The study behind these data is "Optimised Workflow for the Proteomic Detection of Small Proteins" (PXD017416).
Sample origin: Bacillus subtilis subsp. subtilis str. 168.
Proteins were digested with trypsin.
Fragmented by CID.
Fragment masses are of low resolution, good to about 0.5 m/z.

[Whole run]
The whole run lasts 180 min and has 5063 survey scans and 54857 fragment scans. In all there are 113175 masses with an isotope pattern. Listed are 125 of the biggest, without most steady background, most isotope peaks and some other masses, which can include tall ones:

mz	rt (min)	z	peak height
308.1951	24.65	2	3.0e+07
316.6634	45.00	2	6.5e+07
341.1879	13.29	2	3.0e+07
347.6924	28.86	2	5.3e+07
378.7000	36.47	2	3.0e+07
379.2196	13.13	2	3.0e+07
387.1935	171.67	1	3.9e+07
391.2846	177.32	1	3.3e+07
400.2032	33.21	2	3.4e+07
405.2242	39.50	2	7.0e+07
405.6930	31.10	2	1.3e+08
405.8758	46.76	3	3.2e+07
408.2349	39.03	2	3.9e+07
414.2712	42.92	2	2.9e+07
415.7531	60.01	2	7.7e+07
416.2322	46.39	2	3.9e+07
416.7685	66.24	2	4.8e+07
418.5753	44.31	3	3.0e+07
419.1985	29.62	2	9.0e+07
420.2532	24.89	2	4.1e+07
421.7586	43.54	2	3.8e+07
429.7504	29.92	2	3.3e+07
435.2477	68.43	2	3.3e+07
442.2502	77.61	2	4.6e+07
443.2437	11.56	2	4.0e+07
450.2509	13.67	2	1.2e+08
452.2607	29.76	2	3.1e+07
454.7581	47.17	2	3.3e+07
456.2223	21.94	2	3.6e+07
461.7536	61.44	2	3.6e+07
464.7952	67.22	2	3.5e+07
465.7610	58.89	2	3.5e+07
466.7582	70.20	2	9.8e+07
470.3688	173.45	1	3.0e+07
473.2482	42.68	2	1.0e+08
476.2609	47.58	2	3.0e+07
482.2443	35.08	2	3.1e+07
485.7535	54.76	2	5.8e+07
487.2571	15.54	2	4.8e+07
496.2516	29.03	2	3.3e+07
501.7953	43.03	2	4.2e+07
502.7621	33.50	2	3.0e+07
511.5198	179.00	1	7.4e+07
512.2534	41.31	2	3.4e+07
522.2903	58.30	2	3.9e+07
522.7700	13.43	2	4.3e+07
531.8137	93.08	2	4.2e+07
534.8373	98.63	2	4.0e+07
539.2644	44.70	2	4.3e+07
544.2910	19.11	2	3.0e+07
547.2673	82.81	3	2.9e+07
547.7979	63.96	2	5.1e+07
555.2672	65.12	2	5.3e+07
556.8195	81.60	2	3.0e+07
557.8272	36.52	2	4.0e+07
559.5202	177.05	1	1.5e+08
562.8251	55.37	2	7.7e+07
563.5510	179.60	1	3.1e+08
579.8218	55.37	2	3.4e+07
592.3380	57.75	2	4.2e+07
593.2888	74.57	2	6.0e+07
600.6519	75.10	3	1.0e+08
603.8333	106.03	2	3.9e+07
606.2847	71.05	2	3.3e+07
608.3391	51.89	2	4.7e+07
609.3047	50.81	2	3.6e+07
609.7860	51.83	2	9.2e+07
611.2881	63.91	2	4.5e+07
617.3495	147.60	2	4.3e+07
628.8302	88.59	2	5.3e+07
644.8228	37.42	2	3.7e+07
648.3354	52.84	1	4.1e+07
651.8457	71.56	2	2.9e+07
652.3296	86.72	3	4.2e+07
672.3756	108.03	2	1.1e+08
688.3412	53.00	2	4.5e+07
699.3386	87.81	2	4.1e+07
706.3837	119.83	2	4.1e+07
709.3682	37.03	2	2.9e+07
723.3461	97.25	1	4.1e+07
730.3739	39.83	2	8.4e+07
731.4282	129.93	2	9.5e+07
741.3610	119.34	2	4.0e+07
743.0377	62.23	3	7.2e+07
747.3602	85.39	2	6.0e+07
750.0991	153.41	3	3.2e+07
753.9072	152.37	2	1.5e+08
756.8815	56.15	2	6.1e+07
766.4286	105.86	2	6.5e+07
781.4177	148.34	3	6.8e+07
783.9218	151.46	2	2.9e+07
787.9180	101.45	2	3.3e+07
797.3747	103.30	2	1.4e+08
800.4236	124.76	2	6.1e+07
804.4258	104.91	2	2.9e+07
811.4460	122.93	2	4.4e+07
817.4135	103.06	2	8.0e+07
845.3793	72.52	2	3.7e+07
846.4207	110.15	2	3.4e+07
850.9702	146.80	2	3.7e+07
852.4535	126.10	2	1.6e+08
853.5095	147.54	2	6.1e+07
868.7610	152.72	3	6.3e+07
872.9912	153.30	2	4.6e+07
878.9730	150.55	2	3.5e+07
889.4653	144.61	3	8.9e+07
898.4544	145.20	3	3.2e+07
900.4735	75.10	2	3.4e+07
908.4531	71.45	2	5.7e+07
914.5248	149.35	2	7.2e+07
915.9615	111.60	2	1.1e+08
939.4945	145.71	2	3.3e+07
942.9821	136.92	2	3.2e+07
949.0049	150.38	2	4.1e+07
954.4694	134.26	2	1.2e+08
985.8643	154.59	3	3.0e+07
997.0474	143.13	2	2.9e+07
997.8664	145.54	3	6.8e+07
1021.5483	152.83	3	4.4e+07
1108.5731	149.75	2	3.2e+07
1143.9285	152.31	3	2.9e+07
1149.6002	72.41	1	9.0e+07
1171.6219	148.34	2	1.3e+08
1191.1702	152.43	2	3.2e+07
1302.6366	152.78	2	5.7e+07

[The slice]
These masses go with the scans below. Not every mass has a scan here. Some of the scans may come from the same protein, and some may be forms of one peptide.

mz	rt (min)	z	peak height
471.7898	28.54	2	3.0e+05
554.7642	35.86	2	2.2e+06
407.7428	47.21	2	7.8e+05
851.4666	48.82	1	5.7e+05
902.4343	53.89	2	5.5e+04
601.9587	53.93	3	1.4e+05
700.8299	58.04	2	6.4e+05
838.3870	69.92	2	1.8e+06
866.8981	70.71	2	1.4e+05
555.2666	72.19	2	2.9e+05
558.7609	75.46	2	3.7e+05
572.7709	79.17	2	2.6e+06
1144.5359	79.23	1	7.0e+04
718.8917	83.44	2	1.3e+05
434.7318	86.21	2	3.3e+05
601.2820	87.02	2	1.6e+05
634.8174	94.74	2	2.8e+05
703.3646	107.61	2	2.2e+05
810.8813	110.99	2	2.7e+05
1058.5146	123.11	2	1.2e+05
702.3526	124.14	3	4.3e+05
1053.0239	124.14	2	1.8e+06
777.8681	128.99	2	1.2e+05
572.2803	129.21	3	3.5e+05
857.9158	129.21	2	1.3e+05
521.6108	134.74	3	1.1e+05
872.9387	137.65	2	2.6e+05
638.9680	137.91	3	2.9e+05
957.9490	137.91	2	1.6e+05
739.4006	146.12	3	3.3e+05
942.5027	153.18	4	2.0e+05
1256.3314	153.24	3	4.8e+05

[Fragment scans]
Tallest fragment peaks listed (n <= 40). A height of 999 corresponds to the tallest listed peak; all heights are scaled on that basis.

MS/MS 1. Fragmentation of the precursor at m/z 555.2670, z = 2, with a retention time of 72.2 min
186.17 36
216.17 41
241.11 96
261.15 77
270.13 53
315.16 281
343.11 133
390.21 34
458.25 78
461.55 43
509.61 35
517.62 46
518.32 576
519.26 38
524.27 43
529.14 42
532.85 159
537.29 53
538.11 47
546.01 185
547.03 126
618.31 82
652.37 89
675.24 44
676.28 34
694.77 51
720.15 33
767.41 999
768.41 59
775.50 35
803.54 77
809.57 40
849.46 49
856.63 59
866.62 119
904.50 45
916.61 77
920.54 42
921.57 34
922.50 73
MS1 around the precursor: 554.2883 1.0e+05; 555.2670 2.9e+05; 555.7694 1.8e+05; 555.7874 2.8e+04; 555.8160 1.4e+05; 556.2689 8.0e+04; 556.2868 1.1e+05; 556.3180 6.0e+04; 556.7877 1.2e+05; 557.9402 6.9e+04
Annotation:
- a1, 216.17
- y2, 261.15
- a2, 315.16
- b2, 343.11
- y3, 390.21
- b3, 458.25
- parent-H2O++, 546.01
- y5, 652.37
- y6, 767.41
- y6 isotope, 768.41
- y7, 866.62
Peptide call: [Carbamidomethyl]-WVDVYENK
Certainty: 90%
Close rivals: none
From: Oligopeptidase PepF (pepF, O31605)

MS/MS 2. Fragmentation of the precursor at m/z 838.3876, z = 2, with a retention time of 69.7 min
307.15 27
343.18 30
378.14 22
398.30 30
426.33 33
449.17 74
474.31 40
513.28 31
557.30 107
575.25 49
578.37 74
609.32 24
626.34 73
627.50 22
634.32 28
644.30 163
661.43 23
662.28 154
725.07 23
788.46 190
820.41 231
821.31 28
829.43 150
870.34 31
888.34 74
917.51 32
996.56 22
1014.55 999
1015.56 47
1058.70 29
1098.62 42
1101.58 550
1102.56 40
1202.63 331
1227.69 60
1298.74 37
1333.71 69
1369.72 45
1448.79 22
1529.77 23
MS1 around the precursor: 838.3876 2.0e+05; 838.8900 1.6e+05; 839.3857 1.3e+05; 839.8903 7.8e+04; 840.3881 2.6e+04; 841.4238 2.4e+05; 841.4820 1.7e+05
Annotation:
- y2, 307.15
- b4, 343.18
- y3, 378.14
- y4, 449.17
- b5, 474.31
- b6-H2O, 557.30
- b6, 575.25
- y5, 578.37
- a7, 634.32
- b7-H2O, 644.30
- b7, 662.28
- y13++, 725.07
- y7, 788.46
- parent-H2O++, 829.43
- b9-H2O, 870.34
- b9, 888.34
- y8, 917.51
- y9-H2O, 996.56
- y9, 1014.55
- y9 isotope, 1015.56
- b11, 1098.62
- y10, 1101.58
- y10 isotope, 1102.56
- y11, 1202.63
- b12, 1227.69
- b13, 1298.74
- y12, 1333.71
- b14, 1369.72
- y13, 1448.79
Peptide call: AGVDMTSPEPIEAAC[Carbamidomethyl]K
Certainty: 99%
Close rivals: none
From: Oligopeptidase PepF (pepF, O31605)

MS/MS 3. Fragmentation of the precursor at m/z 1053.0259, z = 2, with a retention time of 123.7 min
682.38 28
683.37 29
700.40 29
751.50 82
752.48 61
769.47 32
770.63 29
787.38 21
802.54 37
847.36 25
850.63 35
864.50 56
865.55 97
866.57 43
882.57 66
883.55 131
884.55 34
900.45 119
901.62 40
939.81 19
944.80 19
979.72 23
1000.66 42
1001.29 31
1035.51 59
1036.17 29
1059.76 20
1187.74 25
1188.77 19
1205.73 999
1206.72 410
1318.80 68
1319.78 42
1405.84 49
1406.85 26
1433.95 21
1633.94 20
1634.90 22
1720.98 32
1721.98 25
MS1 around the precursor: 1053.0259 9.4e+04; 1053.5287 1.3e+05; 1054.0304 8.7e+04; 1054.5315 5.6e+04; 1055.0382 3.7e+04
Annotation:
- b7-H2O, 682.38
- b7-NH3, 683.37
- b7, 700.40
- y6, 751.50
- b8-H2O, 769.47
- b8, 787.38
- y7, 850.63
- b9-H2O, 882.57
- b9-NH3, 883.55
- b9-NH3 isotope, 884.55
- b9, 900.45
- b9 isotope, 901.62
- y10-H2O, 1187.74
- y10, 1205.73
- y10 isotope, 1206.72
- y11, 1318.80
- y11 isotope, 1319.78
- y12, 1405.84
- y12 isotope, 1406.85
- y14, 1633.94
- y14 isotope, 1634.90
- y15, 1720.98
- y15 isotope, 1721.98
Peptide call: EAALSNNSIPEEVYDNLVK
Certainty: 90%
Close rivals: none
From: Oligopeptidase PepF (pepF, O31605)

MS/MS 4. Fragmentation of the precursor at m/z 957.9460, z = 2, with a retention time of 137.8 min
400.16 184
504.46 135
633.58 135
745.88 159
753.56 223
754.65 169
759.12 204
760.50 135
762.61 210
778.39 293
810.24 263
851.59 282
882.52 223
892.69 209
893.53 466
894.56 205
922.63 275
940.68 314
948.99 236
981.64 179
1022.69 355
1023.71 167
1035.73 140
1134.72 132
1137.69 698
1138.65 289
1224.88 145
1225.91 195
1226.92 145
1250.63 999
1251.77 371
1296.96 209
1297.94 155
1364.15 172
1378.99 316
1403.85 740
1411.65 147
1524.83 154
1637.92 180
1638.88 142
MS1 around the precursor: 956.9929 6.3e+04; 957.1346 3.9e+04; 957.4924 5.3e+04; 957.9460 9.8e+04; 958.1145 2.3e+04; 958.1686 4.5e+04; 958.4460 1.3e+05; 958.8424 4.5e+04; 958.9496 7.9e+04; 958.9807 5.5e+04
Annotation:
- y4, 504.46
- y5, 633.58
- b6-H2O, 760.50
- y6, 762.61
- b6, 778.39
- y13-H2O++, 810.24
- y14++, 892.69
- y7 or b7, 893.53
- parent-H2O++, 948.99
- y8, 1022.69
- y8 isotope, 1023.71
- y9, 1137.69
- y9 isotope, 1138.65
- y10, 1250.63
- y10 isotope, 1251.77
- y11, 1378.99
- b11, 1411.65
- b12, 1524.83
- b13, 1637.92
- b13 isotope, 1638.88
Peptide call: MFEEKLDEMEELLMK
Certainty: 99%
Close rivals: none
From: Oligopeptidase PepF (pepF, O31605)

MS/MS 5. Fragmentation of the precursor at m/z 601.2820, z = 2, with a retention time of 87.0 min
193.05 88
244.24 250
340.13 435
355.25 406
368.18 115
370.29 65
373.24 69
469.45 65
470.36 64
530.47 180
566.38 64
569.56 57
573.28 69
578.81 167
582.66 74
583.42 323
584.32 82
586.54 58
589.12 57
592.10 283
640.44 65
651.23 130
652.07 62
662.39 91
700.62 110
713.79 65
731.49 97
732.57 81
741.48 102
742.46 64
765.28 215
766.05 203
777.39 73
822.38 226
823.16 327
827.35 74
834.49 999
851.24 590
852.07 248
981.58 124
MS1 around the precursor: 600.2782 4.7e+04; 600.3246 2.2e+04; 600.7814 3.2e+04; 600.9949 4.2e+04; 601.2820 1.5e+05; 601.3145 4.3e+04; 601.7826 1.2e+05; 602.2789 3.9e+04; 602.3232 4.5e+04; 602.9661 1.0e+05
Annotation:
- a1, 193.05
- y2-H2O, 244.24
- a2, 340.13
- b2, 368.18
- parent-H2O++, 592.10
- y6, 662.39
- y7, 777.39
- b7, 827.35
- y8, 834.49
- y9, 981.58
Peptide call: [Carbamidomethyl]-YFGDGMVIDK
Certainty: 85%
Close rivals: something unlisted - 15%
From: Oligopeptidase PepF (pepF, O31605)

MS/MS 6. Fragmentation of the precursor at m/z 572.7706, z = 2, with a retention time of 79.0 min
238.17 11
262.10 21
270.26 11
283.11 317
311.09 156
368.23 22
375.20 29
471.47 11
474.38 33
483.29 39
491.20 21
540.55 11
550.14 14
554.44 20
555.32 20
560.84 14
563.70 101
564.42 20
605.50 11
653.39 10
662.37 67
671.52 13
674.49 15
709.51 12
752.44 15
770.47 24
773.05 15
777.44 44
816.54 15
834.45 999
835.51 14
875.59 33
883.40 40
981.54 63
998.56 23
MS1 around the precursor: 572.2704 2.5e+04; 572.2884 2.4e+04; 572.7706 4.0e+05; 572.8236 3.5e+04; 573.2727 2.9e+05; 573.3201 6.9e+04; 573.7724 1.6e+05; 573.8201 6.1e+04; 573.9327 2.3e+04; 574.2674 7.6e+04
Relative to scan 5, the neutral mass is about 57.02 Da lighter. Recurring here: that scan's y6, y7, y8 and y9. Shifted by that mass: scan 5's b2 to 311.09, b7 to 770.47.
Annotation:
- y2, 262.10
- a2, 283.11
- b2, 311.09
- b3, 368.23
- y3, 375.20
- y4, 474.38
- b4, 483.29
- y9++, 491.20
- parent-H2O++, 563.70
- y6, 662.37
- b7, 770.47
- y7, 777.44
- y8, 834.45
- y8 isotope, 835.51
- b8, 883.40
- y9, 981.54
- b9, 998.56
Peptide call: YFGDGMVIDK
Certainty: 99%
Close rivals: none
From: Oligopeptidase PepF (pepF, O31605)

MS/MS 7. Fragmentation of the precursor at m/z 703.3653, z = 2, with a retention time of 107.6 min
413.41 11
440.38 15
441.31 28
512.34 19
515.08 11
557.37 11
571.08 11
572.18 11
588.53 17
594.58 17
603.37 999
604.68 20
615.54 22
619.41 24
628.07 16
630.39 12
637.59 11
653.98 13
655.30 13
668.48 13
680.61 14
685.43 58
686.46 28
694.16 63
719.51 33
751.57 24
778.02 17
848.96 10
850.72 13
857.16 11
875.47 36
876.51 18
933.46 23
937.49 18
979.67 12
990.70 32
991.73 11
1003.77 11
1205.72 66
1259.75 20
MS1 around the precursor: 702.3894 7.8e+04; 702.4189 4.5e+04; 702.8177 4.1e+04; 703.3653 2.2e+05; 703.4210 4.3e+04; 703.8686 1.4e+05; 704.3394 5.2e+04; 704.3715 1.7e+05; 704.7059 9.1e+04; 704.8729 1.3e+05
Annotation:
- y10++, 603.37
- y6, 751.57
- b8, 933.46
- y10, 1205.72
Peptide call: SIPEEVYDNLVK
Certainty: 99%
Close rivals: none
From: Oligopeptidase PepF (pepF, O31605)

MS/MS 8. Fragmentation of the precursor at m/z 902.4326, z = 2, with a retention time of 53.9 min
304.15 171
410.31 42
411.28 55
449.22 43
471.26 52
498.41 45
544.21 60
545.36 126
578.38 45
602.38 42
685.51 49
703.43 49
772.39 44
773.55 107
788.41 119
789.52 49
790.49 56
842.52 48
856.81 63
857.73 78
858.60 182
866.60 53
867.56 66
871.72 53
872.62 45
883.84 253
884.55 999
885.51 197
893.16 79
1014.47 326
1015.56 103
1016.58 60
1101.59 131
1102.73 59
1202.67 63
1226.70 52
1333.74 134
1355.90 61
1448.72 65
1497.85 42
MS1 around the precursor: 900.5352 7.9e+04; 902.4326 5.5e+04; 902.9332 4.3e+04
Compared with scan 2, the neutral mass is about 128.09 Da heavier. Recurring here: that scan's y4, y5, y7, y9, y10, y11, y12 and y13. Shifted by that mass: scan 2's b4 to 471.26 (b5 here), b5 to 602.38 (b6 here), b6 to 703.43 (b7 here), b7 to 790.49 (b8 here), b9 to 1016.58 (b10 here).
Annotation:
- y4, 449.22
- b5, 471.26
- y5, 578.38
- b6, 602.38
- b7-H2O, 685.51
- b7, 703.43
- b8-H2O, 772.39
- b8-NH3, 773.55
- y7, 788.41
- y7 isotope, 789.52
- b8, 790.49
- y9, 1014.47
- y9 isotope, 1015.56
- b10, 1016.58
- y10, 1101.59
- y10 isotope, 1102.73
- y11, 1202.67
- b12, 1226.70
- y12, 1333.74
- b13, 1355.90
- y13, 1448.72
- b15, 1497.85
Peptide call: KAGVDMTSPEPIEAAC[Carbamidomethyl]K
Certainty: 99%
Close rivals: none
From: Oligopeptidase PepF (pepF, O31605)

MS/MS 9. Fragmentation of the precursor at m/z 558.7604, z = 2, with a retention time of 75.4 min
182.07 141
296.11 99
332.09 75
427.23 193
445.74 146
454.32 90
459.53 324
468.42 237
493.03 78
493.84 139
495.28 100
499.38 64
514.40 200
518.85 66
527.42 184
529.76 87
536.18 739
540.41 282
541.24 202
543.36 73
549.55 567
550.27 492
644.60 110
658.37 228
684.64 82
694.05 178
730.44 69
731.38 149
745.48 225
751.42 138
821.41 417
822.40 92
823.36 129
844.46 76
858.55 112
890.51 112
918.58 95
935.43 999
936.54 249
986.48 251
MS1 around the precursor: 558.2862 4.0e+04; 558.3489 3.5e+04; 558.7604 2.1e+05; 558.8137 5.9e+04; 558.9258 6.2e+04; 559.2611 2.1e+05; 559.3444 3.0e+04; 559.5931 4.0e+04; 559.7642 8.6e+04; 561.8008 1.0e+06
Annotation:
- y1, 182.07
- y2, 296.11
- b7++, 468.42
- b4, 495.28
- parent-H2O++, 549.55
- b5, 658.37
- b6, 821.41
- b6 isotope, 822.40
- b7, 935.43
- b7 isotope, 936.54
- y7-NH3, 986.48
Peptide call: IPHFYYNY
Certainty: 95%
Close rivals: none
From: Oligopeptidase PepF (pepF, O31605)

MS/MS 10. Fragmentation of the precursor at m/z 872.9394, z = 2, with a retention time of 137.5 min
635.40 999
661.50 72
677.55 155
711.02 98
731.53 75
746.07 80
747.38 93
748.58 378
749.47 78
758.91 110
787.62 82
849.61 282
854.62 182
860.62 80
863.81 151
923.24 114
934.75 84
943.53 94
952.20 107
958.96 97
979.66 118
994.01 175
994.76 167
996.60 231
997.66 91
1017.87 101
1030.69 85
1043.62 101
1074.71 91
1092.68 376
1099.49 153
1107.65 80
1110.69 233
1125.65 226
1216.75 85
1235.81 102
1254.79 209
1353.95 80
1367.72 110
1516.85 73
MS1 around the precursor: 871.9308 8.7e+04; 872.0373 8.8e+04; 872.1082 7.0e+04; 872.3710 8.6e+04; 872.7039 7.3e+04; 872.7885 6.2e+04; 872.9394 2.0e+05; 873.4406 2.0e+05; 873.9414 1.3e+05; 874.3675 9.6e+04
Annotation:
- y5, 635.40
- y6, 748.58
- b6, 749.47
- y7, 849.61
- b8-H2O or y8-NH3, 979.66
- y8, 996.60
- b9-H2O, 1092.68
- y9-H2O, 1107.65
- b9, 1110.69
- y9, 1125.65
- y10, 1254.79
- y11, 1367.72
Peptide call: YTIIEEFTLPEDFK
Certainty: 99%
Close rivals: none
From: Putative ribosomal RNA large subunit methyltransferase YwbD (ywbD, P39587)

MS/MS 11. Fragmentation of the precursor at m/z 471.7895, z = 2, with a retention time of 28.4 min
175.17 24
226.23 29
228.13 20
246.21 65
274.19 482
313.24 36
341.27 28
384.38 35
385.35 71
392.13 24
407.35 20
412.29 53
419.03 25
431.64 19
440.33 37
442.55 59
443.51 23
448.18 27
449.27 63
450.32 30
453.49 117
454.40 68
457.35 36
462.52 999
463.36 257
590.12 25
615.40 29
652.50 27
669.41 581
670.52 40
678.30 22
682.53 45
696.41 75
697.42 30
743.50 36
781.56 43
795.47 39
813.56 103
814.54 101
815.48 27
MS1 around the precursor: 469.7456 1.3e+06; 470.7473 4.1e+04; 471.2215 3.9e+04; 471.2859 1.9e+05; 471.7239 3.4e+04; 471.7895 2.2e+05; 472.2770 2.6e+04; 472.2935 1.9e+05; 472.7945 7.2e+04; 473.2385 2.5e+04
Annotation:
- y1, 175.17
- y2, 274.19
- parent-H2O++, 462.52
- y5, 615.40
- b6-NH3, 652.50
- b6, 669.41
- b6 isotope, 670.52
- y6, 743.50
Peptide call: KAQLIDVR
Certainty: 90%
Close rivals: none
From: Uncharacterized protein YqhL (yqhL, P54510)

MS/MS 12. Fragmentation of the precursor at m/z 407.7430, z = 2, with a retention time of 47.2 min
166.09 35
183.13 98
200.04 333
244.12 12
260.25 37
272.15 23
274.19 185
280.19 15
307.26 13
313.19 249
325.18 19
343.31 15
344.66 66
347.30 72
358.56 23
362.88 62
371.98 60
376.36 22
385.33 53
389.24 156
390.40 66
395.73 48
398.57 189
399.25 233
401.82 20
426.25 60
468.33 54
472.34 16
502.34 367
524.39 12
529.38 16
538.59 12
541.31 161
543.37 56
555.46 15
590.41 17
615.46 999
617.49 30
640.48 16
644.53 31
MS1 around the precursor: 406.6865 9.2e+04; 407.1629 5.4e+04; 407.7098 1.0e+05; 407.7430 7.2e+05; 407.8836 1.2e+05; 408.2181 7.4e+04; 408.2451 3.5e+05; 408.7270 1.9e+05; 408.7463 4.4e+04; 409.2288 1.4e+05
Relative to scan 11, this peptide measures about 128.09 Da lighter. The peaks in common include scan 11's y2 and y5. Shifted by that mass: that scan's b6 to 541.31 (b5 here).
Annotation:
- b2-NH3, 183.13
- b2, 200.04
- y2, 274.19
- b3, 313.19
- y3, 389.24
- parent-H2O++, 398.57
- b4, 426.25
- y4, 502.34
- b5, 541.31
- y5, 615.46
Peptide call: AQLIDVR
Certainty: 99%
Close rivals: none
From: Uncharacterized protein YqhL (yqhL, P54510)

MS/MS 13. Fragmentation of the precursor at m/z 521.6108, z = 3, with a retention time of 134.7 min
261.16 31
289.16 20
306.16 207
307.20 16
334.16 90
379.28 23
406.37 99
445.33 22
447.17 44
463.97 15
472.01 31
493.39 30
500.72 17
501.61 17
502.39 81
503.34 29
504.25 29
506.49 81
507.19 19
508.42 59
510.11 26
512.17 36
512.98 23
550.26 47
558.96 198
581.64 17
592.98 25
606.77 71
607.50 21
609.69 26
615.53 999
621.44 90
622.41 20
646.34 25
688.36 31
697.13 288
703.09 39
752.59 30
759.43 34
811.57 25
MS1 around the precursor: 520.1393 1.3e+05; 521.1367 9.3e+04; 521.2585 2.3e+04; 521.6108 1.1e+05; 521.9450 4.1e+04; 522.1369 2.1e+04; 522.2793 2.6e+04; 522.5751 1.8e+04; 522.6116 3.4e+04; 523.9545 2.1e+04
Annotation:
- a2, 306.16
- b2, 334.16
- y3, 379.28
- b6++, 406.37
- y7++, 445.33
- b7++, 472.01
- y8++, 502.39
- y4, 508.42
- y9++, 558.96
- b9++, 592.98
- y10++, 615.53
- y5, 621.44
- y5 isotope, 622.41
- y11++, 697.13
- y6, 752.59
- b6, 811.57
Peptide call: [Carbamidomethyl]-LYILNHMLEGFR
Certainty: 85%
Close rivals: something unlisted - 15%
From: Oligopeptidase PepF (pepF, O31605)

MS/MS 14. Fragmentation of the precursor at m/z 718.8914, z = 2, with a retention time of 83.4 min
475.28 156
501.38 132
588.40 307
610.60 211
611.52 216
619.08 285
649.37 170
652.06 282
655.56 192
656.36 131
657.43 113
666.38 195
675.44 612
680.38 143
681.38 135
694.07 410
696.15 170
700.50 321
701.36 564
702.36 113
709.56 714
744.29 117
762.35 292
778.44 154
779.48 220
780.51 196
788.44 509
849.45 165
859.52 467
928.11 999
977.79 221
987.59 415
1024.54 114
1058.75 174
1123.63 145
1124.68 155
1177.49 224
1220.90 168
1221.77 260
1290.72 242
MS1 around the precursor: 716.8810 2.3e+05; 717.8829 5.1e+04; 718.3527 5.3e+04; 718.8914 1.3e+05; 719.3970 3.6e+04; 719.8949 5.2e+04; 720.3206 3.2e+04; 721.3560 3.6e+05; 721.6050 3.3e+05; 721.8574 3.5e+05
Annotation:
- y4, 501.38
- y5, 588.40
- b7, 649.37
- y6, 675.44
- parent-H2O++, 709.56
- b8-H2O, 744.29
- b8, 762.35
- y7, 788.44
- b9, 849.45
- y8, 859.52
- y9, 987.59
- y10, 1058.75
- b12, 1177.49
- b13, 1290.72
Peptide call: GYSAAQALSSQILK
Certainty: 99%
Close rivals: none
From: Oligopeptidase PepF (pepF, O31605)

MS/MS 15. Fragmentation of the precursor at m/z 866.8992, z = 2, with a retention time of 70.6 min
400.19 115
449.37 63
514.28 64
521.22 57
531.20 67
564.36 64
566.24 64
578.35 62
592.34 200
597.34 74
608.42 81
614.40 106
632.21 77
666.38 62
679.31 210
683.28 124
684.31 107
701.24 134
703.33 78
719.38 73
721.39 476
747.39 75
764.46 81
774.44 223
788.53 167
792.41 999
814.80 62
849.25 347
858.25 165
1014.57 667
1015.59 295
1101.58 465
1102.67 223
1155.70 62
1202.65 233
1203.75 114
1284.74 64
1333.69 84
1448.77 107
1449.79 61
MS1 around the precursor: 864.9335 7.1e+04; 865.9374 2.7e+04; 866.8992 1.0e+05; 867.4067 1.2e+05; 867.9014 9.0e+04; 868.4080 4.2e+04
Compared with scan 2, this peptide measures about 57.02 Da heavier. Shared peaks include scan 2's y4, y5, y7, y9, y10, y11, y12 and y13. Shifted by that mass: that scan's b4 to 400.19, b5 to 531.20, b6 to 632.21, b7 to 719.38, b11 to 1155.70.
Annotation:
- b4, 400.19
- y4, 449.37
- b5-NH3, 514.28
- b5, 531.20
- y5, 578.35
- b6-H2O, 614.40
- b6, 632.21
- b7-H2O, 701.24
- b7, 719.38
- y14++, 774.44
- y7, 788.53
- parent-H2O++, 858.25
- y9, 1014.57
- y9 isotope, 1015.59
- y10, 1101.58
- y10 isotope, 1102.67
- b11, 1155.70
- y11, 1202.65
- y11 isotope, 1203.75
- b12, 1284.74
- y12, 1333.69
- y13, 1448.77
- y13 isotope, 1449.79
Peptide call: [Carbamidomethyl]-AGVDMTSPEPIEAAC[Carbamidomethyl]K
Certainty: 65%
Close rivals: something unlisted - 35%
From: Oligopeptidase PepF (pepF, O31605), if the peptide is right

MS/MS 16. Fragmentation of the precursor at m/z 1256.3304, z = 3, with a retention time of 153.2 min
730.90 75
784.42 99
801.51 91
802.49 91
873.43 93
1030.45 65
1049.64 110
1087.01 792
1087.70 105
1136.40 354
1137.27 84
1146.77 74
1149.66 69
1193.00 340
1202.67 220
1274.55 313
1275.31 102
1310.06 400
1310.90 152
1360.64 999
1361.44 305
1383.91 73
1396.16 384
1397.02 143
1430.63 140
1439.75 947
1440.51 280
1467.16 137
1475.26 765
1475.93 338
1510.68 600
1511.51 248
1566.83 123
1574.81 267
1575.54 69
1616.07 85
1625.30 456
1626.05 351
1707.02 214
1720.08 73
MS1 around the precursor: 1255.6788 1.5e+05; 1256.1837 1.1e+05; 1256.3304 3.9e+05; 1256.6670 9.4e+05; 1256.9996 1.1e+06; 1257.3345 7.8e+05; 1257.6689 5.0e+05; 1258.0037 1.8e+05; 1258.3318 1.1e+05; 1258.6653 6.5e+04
Annotation:
- b8-H2O, 801.51
- b9-NH3, 873.43
- b11-H2O, 1030.45
- y18++, 1087.01
- y19++, 1136.40
- y9, 1146.77
- b12, 1149.66
- y20++, 1193.00
- b13-H2O, 1202.67
- y21++, 1274.55
- y22++, 1310.06
- y23++, 1360.64
- b14, 1383.91
- y24++, 1396.16
- y25++, 1439.75
- y26++, 1475.26
- y27++, 1510.68
- y28++, 1574.81
- y29++, 1625.30
- y14, 1720.08
Peptide call: AGNLYTQAASATAYLVPEILSIEEDKLQQFILEK
Certainty: 90%
Close rivals: none
From: Oligopeptidase PepF (pepF, O31605)

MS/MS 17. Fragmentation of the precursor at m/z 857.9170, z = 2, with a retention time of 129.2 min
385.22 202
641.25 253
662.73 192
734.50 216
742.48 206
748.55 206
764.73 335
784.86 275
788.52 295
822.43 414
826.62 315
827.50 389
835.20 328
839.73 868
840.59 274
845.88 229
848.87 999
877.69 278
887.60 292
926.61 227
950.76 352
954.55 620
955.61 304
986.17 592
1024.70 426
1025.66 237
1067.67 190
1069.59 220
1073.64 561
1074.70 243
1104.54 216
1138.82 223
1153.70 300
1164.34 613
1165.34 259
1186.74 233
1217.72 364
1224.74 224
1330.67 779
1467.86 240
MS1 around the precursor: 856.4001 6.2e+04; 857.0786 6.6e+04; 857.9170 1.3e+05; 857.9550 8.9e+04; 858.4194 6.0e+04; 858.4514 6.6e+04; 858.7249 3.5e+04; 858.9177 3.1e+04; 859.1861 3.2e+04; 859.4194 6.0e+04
Annotation:
- y3, 385.22
- b12++, 734.50
- y6, 748.55
- parent-H2O++, 848.87
- y7, 877.69
- y8, 1024.70
- y8 isotope, 1025.66
- b9, 1104.54
- y9, 1153.70
- b10, 1217.72
- y10, 1224.74
- b11, 1330.67
- b12, 1467.86
Peptide call: [Gln->pyro-Glu]-QTMFAEFEHLIHTK
Certainty: 99%
Close rivals: none
From: Oligopeptidase PepF (pepF, O31605)

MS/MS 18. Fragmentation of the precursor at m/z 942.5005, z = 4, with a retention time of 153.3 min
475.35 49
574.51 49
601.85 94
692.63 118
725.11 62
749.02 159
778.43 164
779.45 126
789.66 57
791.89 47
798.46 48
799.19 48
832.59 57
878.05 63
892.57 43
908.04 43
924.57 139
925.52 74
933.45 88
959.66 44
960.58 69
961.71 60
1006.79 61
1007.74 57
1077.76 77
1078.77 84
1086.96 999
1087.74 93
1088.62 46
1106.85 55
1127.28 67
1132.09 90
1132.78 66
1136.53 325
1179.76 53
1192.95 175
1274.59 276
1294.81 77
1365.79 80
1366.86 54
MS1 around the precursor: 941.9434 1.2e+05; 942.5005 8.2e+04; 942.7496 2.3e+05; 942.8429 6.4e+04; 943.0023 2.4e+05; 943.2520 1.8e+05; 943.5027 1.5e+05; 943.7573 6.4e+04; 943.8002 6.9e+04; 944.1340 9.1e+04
The same neutral mass as scan 16, at another charge and at about the same time. The peaks in common include that scan's y18++, y19++, y20++ and y21++.
Annotation:
- y17+++ or b14++, 692.63
- b15++, 749.02
- y18++, 1086.96
- y19-H2O++, 1127.28
- y30-H2O+++, 1132.09
- y19++, 1136.53
- y20++, 1192.95
- y21++, 1274.59
- b14-H2O, 1365.79
- b14-H2O isotope, 1366.86
Peptide call: AGNLYTQAASATAYLVPEILSIEEDKLQQFILEK
Certainty: 60%
Close rivals: something unlisted - 40%
From: Oligopeptidase PepF (pepF, O31605), if the peptide is right

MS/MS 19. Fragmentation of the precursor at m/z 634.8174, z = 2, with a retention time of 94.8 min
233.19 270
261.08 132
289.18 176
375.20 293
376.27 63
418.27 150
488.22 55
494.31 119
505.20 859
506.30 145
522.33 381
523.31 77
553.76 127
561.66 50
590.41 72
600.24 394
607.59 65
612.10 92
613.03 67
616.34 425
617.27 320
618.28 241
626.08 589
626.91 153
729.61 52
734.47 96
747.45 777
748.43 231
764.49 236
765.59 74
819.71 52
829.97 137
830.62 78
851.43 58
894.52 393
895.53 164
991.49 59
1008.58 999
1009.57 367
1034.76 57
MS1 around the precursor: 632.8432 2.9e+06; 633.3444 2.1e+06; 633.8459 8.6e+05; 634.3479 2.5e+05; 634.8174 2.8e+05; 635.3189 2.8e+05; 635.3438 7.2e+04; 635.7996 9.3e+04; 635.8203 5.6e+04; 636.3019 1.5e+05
Annotation:
- a2, 233.19
- b2, 261.08
- y2, 289.18
- b3, 375.20
- b3 isotope, 376.27
- y3, 418.27
- y4-NH3, 488.22
- a4, 494.31
- y4, 505.20
- y4 isotope, 506.30
- b4, 522.33
- b4 isotope, 523.31
- parent-H2O++, 626.08
- y6, 747.45
- y6 isotope, 748.43
- b6, 764.49
- b6 isotope, 765.59
- b7, 851.43
- y7, 894.52
- y7 isotope, 895.53
- y8-NH3, 991.49
- y8, 1008.58
- y8 isotope, 1009.57
Peptide call: FINFLESENR
Certainty: 99%
Close rivals: none
From: Oligopeptidase PepF (pepF, O31605)

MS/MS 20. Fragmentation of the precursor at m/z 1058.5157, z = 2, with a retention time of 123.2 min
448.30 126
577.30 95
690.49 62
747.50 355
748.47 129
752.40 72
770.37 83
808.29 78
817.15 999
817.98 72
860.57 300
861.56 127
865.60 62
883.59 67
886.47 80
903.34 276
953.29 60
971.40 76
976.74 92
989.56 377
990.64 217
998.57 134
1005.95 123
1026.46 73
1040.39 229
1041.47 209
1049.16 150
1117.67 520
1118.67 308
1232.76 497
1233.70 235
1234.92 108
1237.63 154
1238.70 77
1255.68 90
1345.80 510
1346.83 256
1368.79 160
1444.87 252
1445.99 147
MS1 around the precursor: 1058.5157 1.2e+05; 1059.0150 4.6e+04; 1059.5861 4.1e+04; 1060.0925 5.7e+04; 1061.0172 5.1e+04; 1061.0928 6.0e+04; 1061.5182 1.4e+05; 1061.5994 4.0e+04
Annotation:
- y3, 448.30
- y4, 577.30
- y5, 690.49
- y6, 747.50
- y6 isotope, 748.47
- b7-H2O, 752.40
- b7, 770.37
- y14++, 817.15
- y7, 860.57
- y7 isotope, 861.56
- b8, 883.59
- y16++, 903.34
- y17++, 976.74
- y8, 989.56
- y8 isotope, 990.64
- b9, 998.57
- parent-H2O++, 1049.16
- y9, 1117.67
- y9 isotope, 1118.67
- y10, 1232.76
- y10 isotope, 1233.70
- b11-H2O, 1237.63
- b11, 1255.68
- y11, 1345.80
- y11 isotope, 1346.83
- b12, 1368.79
- y12, 1444.87
- y12 isotope, 1445.99
Peptide call: YFGDGMVIDKEIGLEWSR at M+1
Certainty: 99%
Close rivals: none
From: Oligopeptidase PepF (pepF, O31605)

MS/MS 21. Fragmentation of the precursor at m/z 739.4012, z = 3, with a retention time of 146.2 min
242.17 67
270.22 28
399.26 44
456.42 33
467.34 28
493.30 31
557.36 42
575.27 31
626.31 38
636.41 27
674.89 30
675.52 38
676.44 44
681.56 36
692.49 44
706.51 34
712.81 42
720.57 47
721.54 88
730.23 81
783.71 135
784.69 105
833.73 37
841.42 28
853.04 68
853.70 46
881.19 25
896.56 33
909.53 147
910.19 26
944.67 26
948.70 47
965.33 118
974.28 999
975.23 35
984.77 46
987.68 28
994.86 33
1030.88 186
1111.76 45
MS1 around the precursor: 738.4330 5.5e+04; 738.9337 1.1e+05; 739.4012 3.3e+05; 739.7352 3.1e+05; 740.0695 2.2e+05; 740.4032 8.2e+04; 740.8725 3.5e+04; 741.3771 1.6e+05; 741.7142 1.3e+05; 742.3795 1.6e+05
Annotation:
- b2, 270.22
- b3, 399.26
- y4, 456.42
- y5, 557.36
- b11++, 692.49
- y6, 720.57
- y7, 833.73
- y14++, 853.04
- b14++, 881.19
- y15++, 909.53
- y8, 948.70
- y16-H2O++, 965.33
- y16++, 974.28
- y17++, 1030.88
- y9, 1111.76
Peptide call: [Carbamidomethyl]-VLELDEVHIYDLYTPLVK
Certainty: 80%
Close rivals: something unlisted - 20%
From: Oligopeptidase PepF (pepF, O31605), if the peptide is right

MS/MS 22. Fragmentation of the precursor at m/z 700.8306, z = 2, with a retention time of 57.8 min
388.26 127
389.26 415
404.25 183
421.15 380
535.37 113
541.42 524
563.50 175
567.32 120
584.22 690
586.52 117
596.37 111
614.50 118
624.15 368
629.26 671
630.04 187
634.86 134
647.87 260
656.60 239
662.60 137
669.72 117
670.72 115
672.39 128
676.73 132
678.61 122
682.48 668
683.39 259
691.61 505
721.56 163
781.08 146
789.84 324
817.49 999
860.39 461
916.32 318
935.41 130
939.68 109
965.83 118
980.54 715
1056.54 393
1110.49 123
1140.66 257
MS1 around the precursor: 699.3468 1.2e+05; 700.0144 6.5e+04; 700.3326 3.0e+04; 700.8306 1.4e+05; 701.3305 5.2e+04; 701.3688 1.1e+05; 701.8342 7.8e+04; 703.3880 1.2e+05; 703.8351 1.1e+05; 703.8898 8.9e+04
Annotation:
- y3-NH3, 404.25
- y3, 421.15
- b5, 541.42
- y4-NH3, 567.32
- y4, 584.22
- b10++, 634.86
- parent-H2O++, 691.61
- b7, 817.49
- y6, 860.39
- b8, 980.54
- y8, 1056.54
- b9, 1140.66
Peptide call: TDKPVYLYC[Carbamidomethyl]QN
Certainty: 99%
Close rivals: none
From: Uncharacterized protein YqhL (yqhL, P54510)

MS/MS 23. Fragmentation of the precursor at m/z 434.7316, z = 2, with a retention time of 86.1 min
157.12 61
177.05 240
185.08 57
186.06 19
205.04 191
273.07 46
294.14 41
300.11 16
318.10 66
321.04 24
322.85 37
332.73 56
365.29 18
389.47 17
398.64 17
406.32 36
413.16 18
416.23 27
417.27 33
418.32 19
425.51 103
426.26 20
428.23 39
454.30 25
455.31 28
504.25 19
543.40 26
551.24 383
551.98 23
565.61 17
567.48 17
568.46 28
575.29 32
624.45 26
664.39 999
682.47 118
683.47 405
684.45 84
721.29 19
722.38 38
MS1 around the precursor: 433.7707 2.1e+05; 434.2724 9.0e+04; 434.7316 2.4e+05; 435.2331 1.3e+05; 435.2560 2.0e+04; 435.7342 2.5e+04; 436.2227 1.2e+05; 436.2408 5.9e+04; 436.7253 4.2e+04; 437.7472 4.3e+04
Annotation:
- a2, 177.05
- b2, 205.04
- y2, 294.14
- b3, 318.10
- y6++, 332.73
- y7++, 406.32
- parent-H2O++, 425.51
- b5, 504.25
- y5, 551.24
- b6, 575.29
- y6, 664.39
- b7, 722.38
Peptide call: GFIDAAFK
Certainty: 99%
Close rivals: none
From: Putative ribosomal RNA large subunit methyltransferase YwbD (ywbD, P39587)

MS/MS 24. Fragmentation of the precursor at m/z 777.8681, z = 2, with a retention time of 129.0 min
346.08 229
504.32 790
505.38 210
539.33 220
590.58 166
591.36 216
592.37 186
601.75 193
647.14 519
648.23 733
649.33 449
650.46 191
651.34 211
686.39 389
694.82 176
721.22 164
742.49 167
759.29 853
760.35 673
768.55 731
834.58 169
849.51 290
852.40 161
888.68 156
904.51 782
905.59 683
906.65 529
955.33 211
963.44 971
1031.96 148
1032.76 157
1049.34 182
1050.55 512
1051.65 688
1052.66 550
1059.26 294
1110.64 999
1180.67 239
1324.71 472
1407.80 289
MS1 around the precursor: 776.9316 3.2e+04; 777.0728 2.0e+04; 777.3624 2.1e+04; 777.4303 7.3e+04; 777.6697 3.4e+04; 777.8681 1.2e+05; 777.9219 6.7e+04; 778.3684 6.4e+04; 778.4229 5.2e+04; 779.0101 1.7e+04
Annotation:
- b3, 346.08
- y5, 539.33
- y6, 686.39
- parent-H2O++, 768.55
- y7, 849.51
- b7-NH3, 852.40
- y8, 963.44
- y9, 1110.64
- y11, 1324.71
Peptide call: VMDVFNYFSYAAK
Certainty: 99%
Close rivals: none
From: Putative ribosomal RNA large subunit methyltransferase YwbD (ywbD, P39587)

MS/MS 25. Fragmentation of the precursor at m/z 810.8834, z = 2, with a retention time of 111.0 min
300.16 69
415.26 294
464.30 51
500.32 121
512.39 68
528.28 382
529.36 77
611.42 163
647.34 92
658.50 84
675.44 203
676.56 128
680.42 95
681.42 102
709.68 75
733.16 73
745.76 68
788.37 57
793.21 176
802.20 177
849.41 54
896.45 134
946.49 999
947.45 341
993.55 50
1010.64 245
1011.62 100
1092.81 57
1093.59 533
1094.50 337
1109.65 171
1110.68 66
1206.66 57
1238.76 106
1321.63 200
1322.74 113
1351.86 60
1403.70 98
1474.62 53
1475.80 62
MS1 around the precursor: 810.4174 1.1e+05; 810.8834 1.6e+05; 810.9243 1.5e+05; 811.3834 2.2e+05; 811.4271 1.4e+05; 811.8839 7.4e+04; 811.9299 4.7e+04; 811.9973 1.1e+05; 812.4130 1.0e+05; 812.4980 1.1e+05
Annotation:
- b2, 300.16
- b3, 415.26
- a4 or y4-H2O, 500.32
- b4, 528.28
- b4 isotope, 529.36
- y5, 647.34
- b5, 675.44
- parent-H2O++, 802.20
- y7, 849.41
- y8, 946.49
- y8 isotope, 947.45
- y9, 1093.59
- y9 isotope, 1094.50
- y10, 1206.66
- y11, 1321.63
- y11 isotope, 1322.74
- b12, 1474.62
Peptide call: [Carbamidomethyl]-LEDIFPSDEAWNK
Certainty: 70%
Close rivals: something unlisted - 30%
From: Oligopeptidase PepF (pepF, O31605), if the peptide is right

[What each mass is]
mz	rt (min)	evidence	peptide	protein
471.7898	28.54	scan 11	KAQLIDVR	yqhL
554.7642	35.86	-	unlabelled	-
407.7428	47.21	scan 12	AQLIDVR	yqhL
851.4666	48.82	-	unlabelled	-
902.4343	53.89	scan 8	KAGVDMTSPEPIEAAC[Carbamidomethyl]K	pepF
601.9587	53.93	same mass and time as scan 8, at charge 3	KAGVDMTSPEPIEAAC[Carbamidomethyl]K	pepF
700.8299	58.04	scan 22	TDKPVYLYC[Carbamidomethyl]QN	yqhL
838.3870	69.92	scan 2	AGVDMTSPEPIEAAC[Carbamidomethyl]K	pepF
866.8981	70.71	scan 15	[Carbamidomethyl]-AGVDMTSPEPIEAAC[Carbamidomethyl]K (uncertain)	pepF, if the peptide is right
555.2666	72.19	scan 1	[Carbamidomethyl]-WVDVYENK	pepF
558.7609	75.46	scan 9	IPHFYYNY	pepF
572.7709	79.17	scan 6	YFGDGMVIDK	pepF
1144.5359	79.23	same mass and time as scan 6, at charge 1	YFGDGMVIDK	pepF
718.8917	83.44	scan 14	GYSAAQALSSQILK	pepF
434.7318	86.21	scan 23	GFIDAAFK	ywbD
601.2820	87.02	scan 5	[Carbamidomethyl]-YFGDGMVIDK	pepF
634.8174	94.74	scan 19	FINFLESENR	pepF
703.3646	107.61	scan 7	SIPEEVYDNLVK	pepF
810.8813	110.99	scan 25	[Carbamidomethyl]-LEDIFPSDEAWNK (uncertain)	pepF, if the peptide is right
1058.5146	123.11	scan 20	YFGDGMVIDKEIGLEWSR at M+1	pepF
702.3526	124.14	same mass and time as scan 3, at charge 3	EAALSNNSIPEEVYDNLVK	pepF
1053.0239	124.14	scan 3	EAALSNNSIPEEVYDNLVK	pepF
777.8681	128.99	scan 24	VMDVFNYFSYAAK	ywbD
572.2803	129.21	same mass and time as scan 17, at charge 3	[Gln->pyro-Glu]-QTMFAEFEHLIHTK	pepF
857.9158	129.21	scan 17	[Gln->pyro-Glu]-QTMFAEFEHLIHTK	pepF
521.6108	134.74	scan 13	[Carbamidomethyl]-LYILNHMLEGFR	pepF
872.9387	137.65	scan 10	YTIIEEFTLPEDFK	ywbD
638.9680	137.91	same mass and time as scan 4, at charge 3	MFEEKLDEMEELLMK	pepF
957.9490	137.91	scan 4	MFEEKLDEMEELLMK	pepF
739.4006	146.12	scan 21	[Carbamidomethyl]-VLELDEVHIYDLYTPLVK (uncertain)	pepF, if the peptide is right
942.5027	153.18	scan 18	AGNLYTQAASATAYLVPEILSIEEDKLQQFILEK (uncertain)	pepF, if the peptide is right
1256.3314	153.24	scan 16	AGNLYTQAASATAYLVPEILSIEEDKLQQFILEK	pepF

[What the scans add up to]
- Scans 1, 2, 3, 4, 5, 6, 7, 8, 9, 13, 14, 16, 17, 19 and 20: 14 peptides of Oligopeptidase PepF (pepF, O31605). These scans cover residues 164-197, 268-277, 323-341, 415-422, 509-520, 526-539, 562-587, 595-608 and 635-666 of its 670 residues. Scans 15, 18, 21 and 25 may belong here too.
- Scans 10, 23 and 24: 3 peptides of Putative ribosomal RNA large subunit methyltransferase YwbD (ywbD, P39587). These scans cover residues 277-289, 351-358 and 364-377 of its 396 residues.
- Scans 11, 12 and 22: 3 peptides of Uncharacterized protein YqhL (yqhL, P54510). These scans cover residues 42-49 and 79-89 of its 126 residues.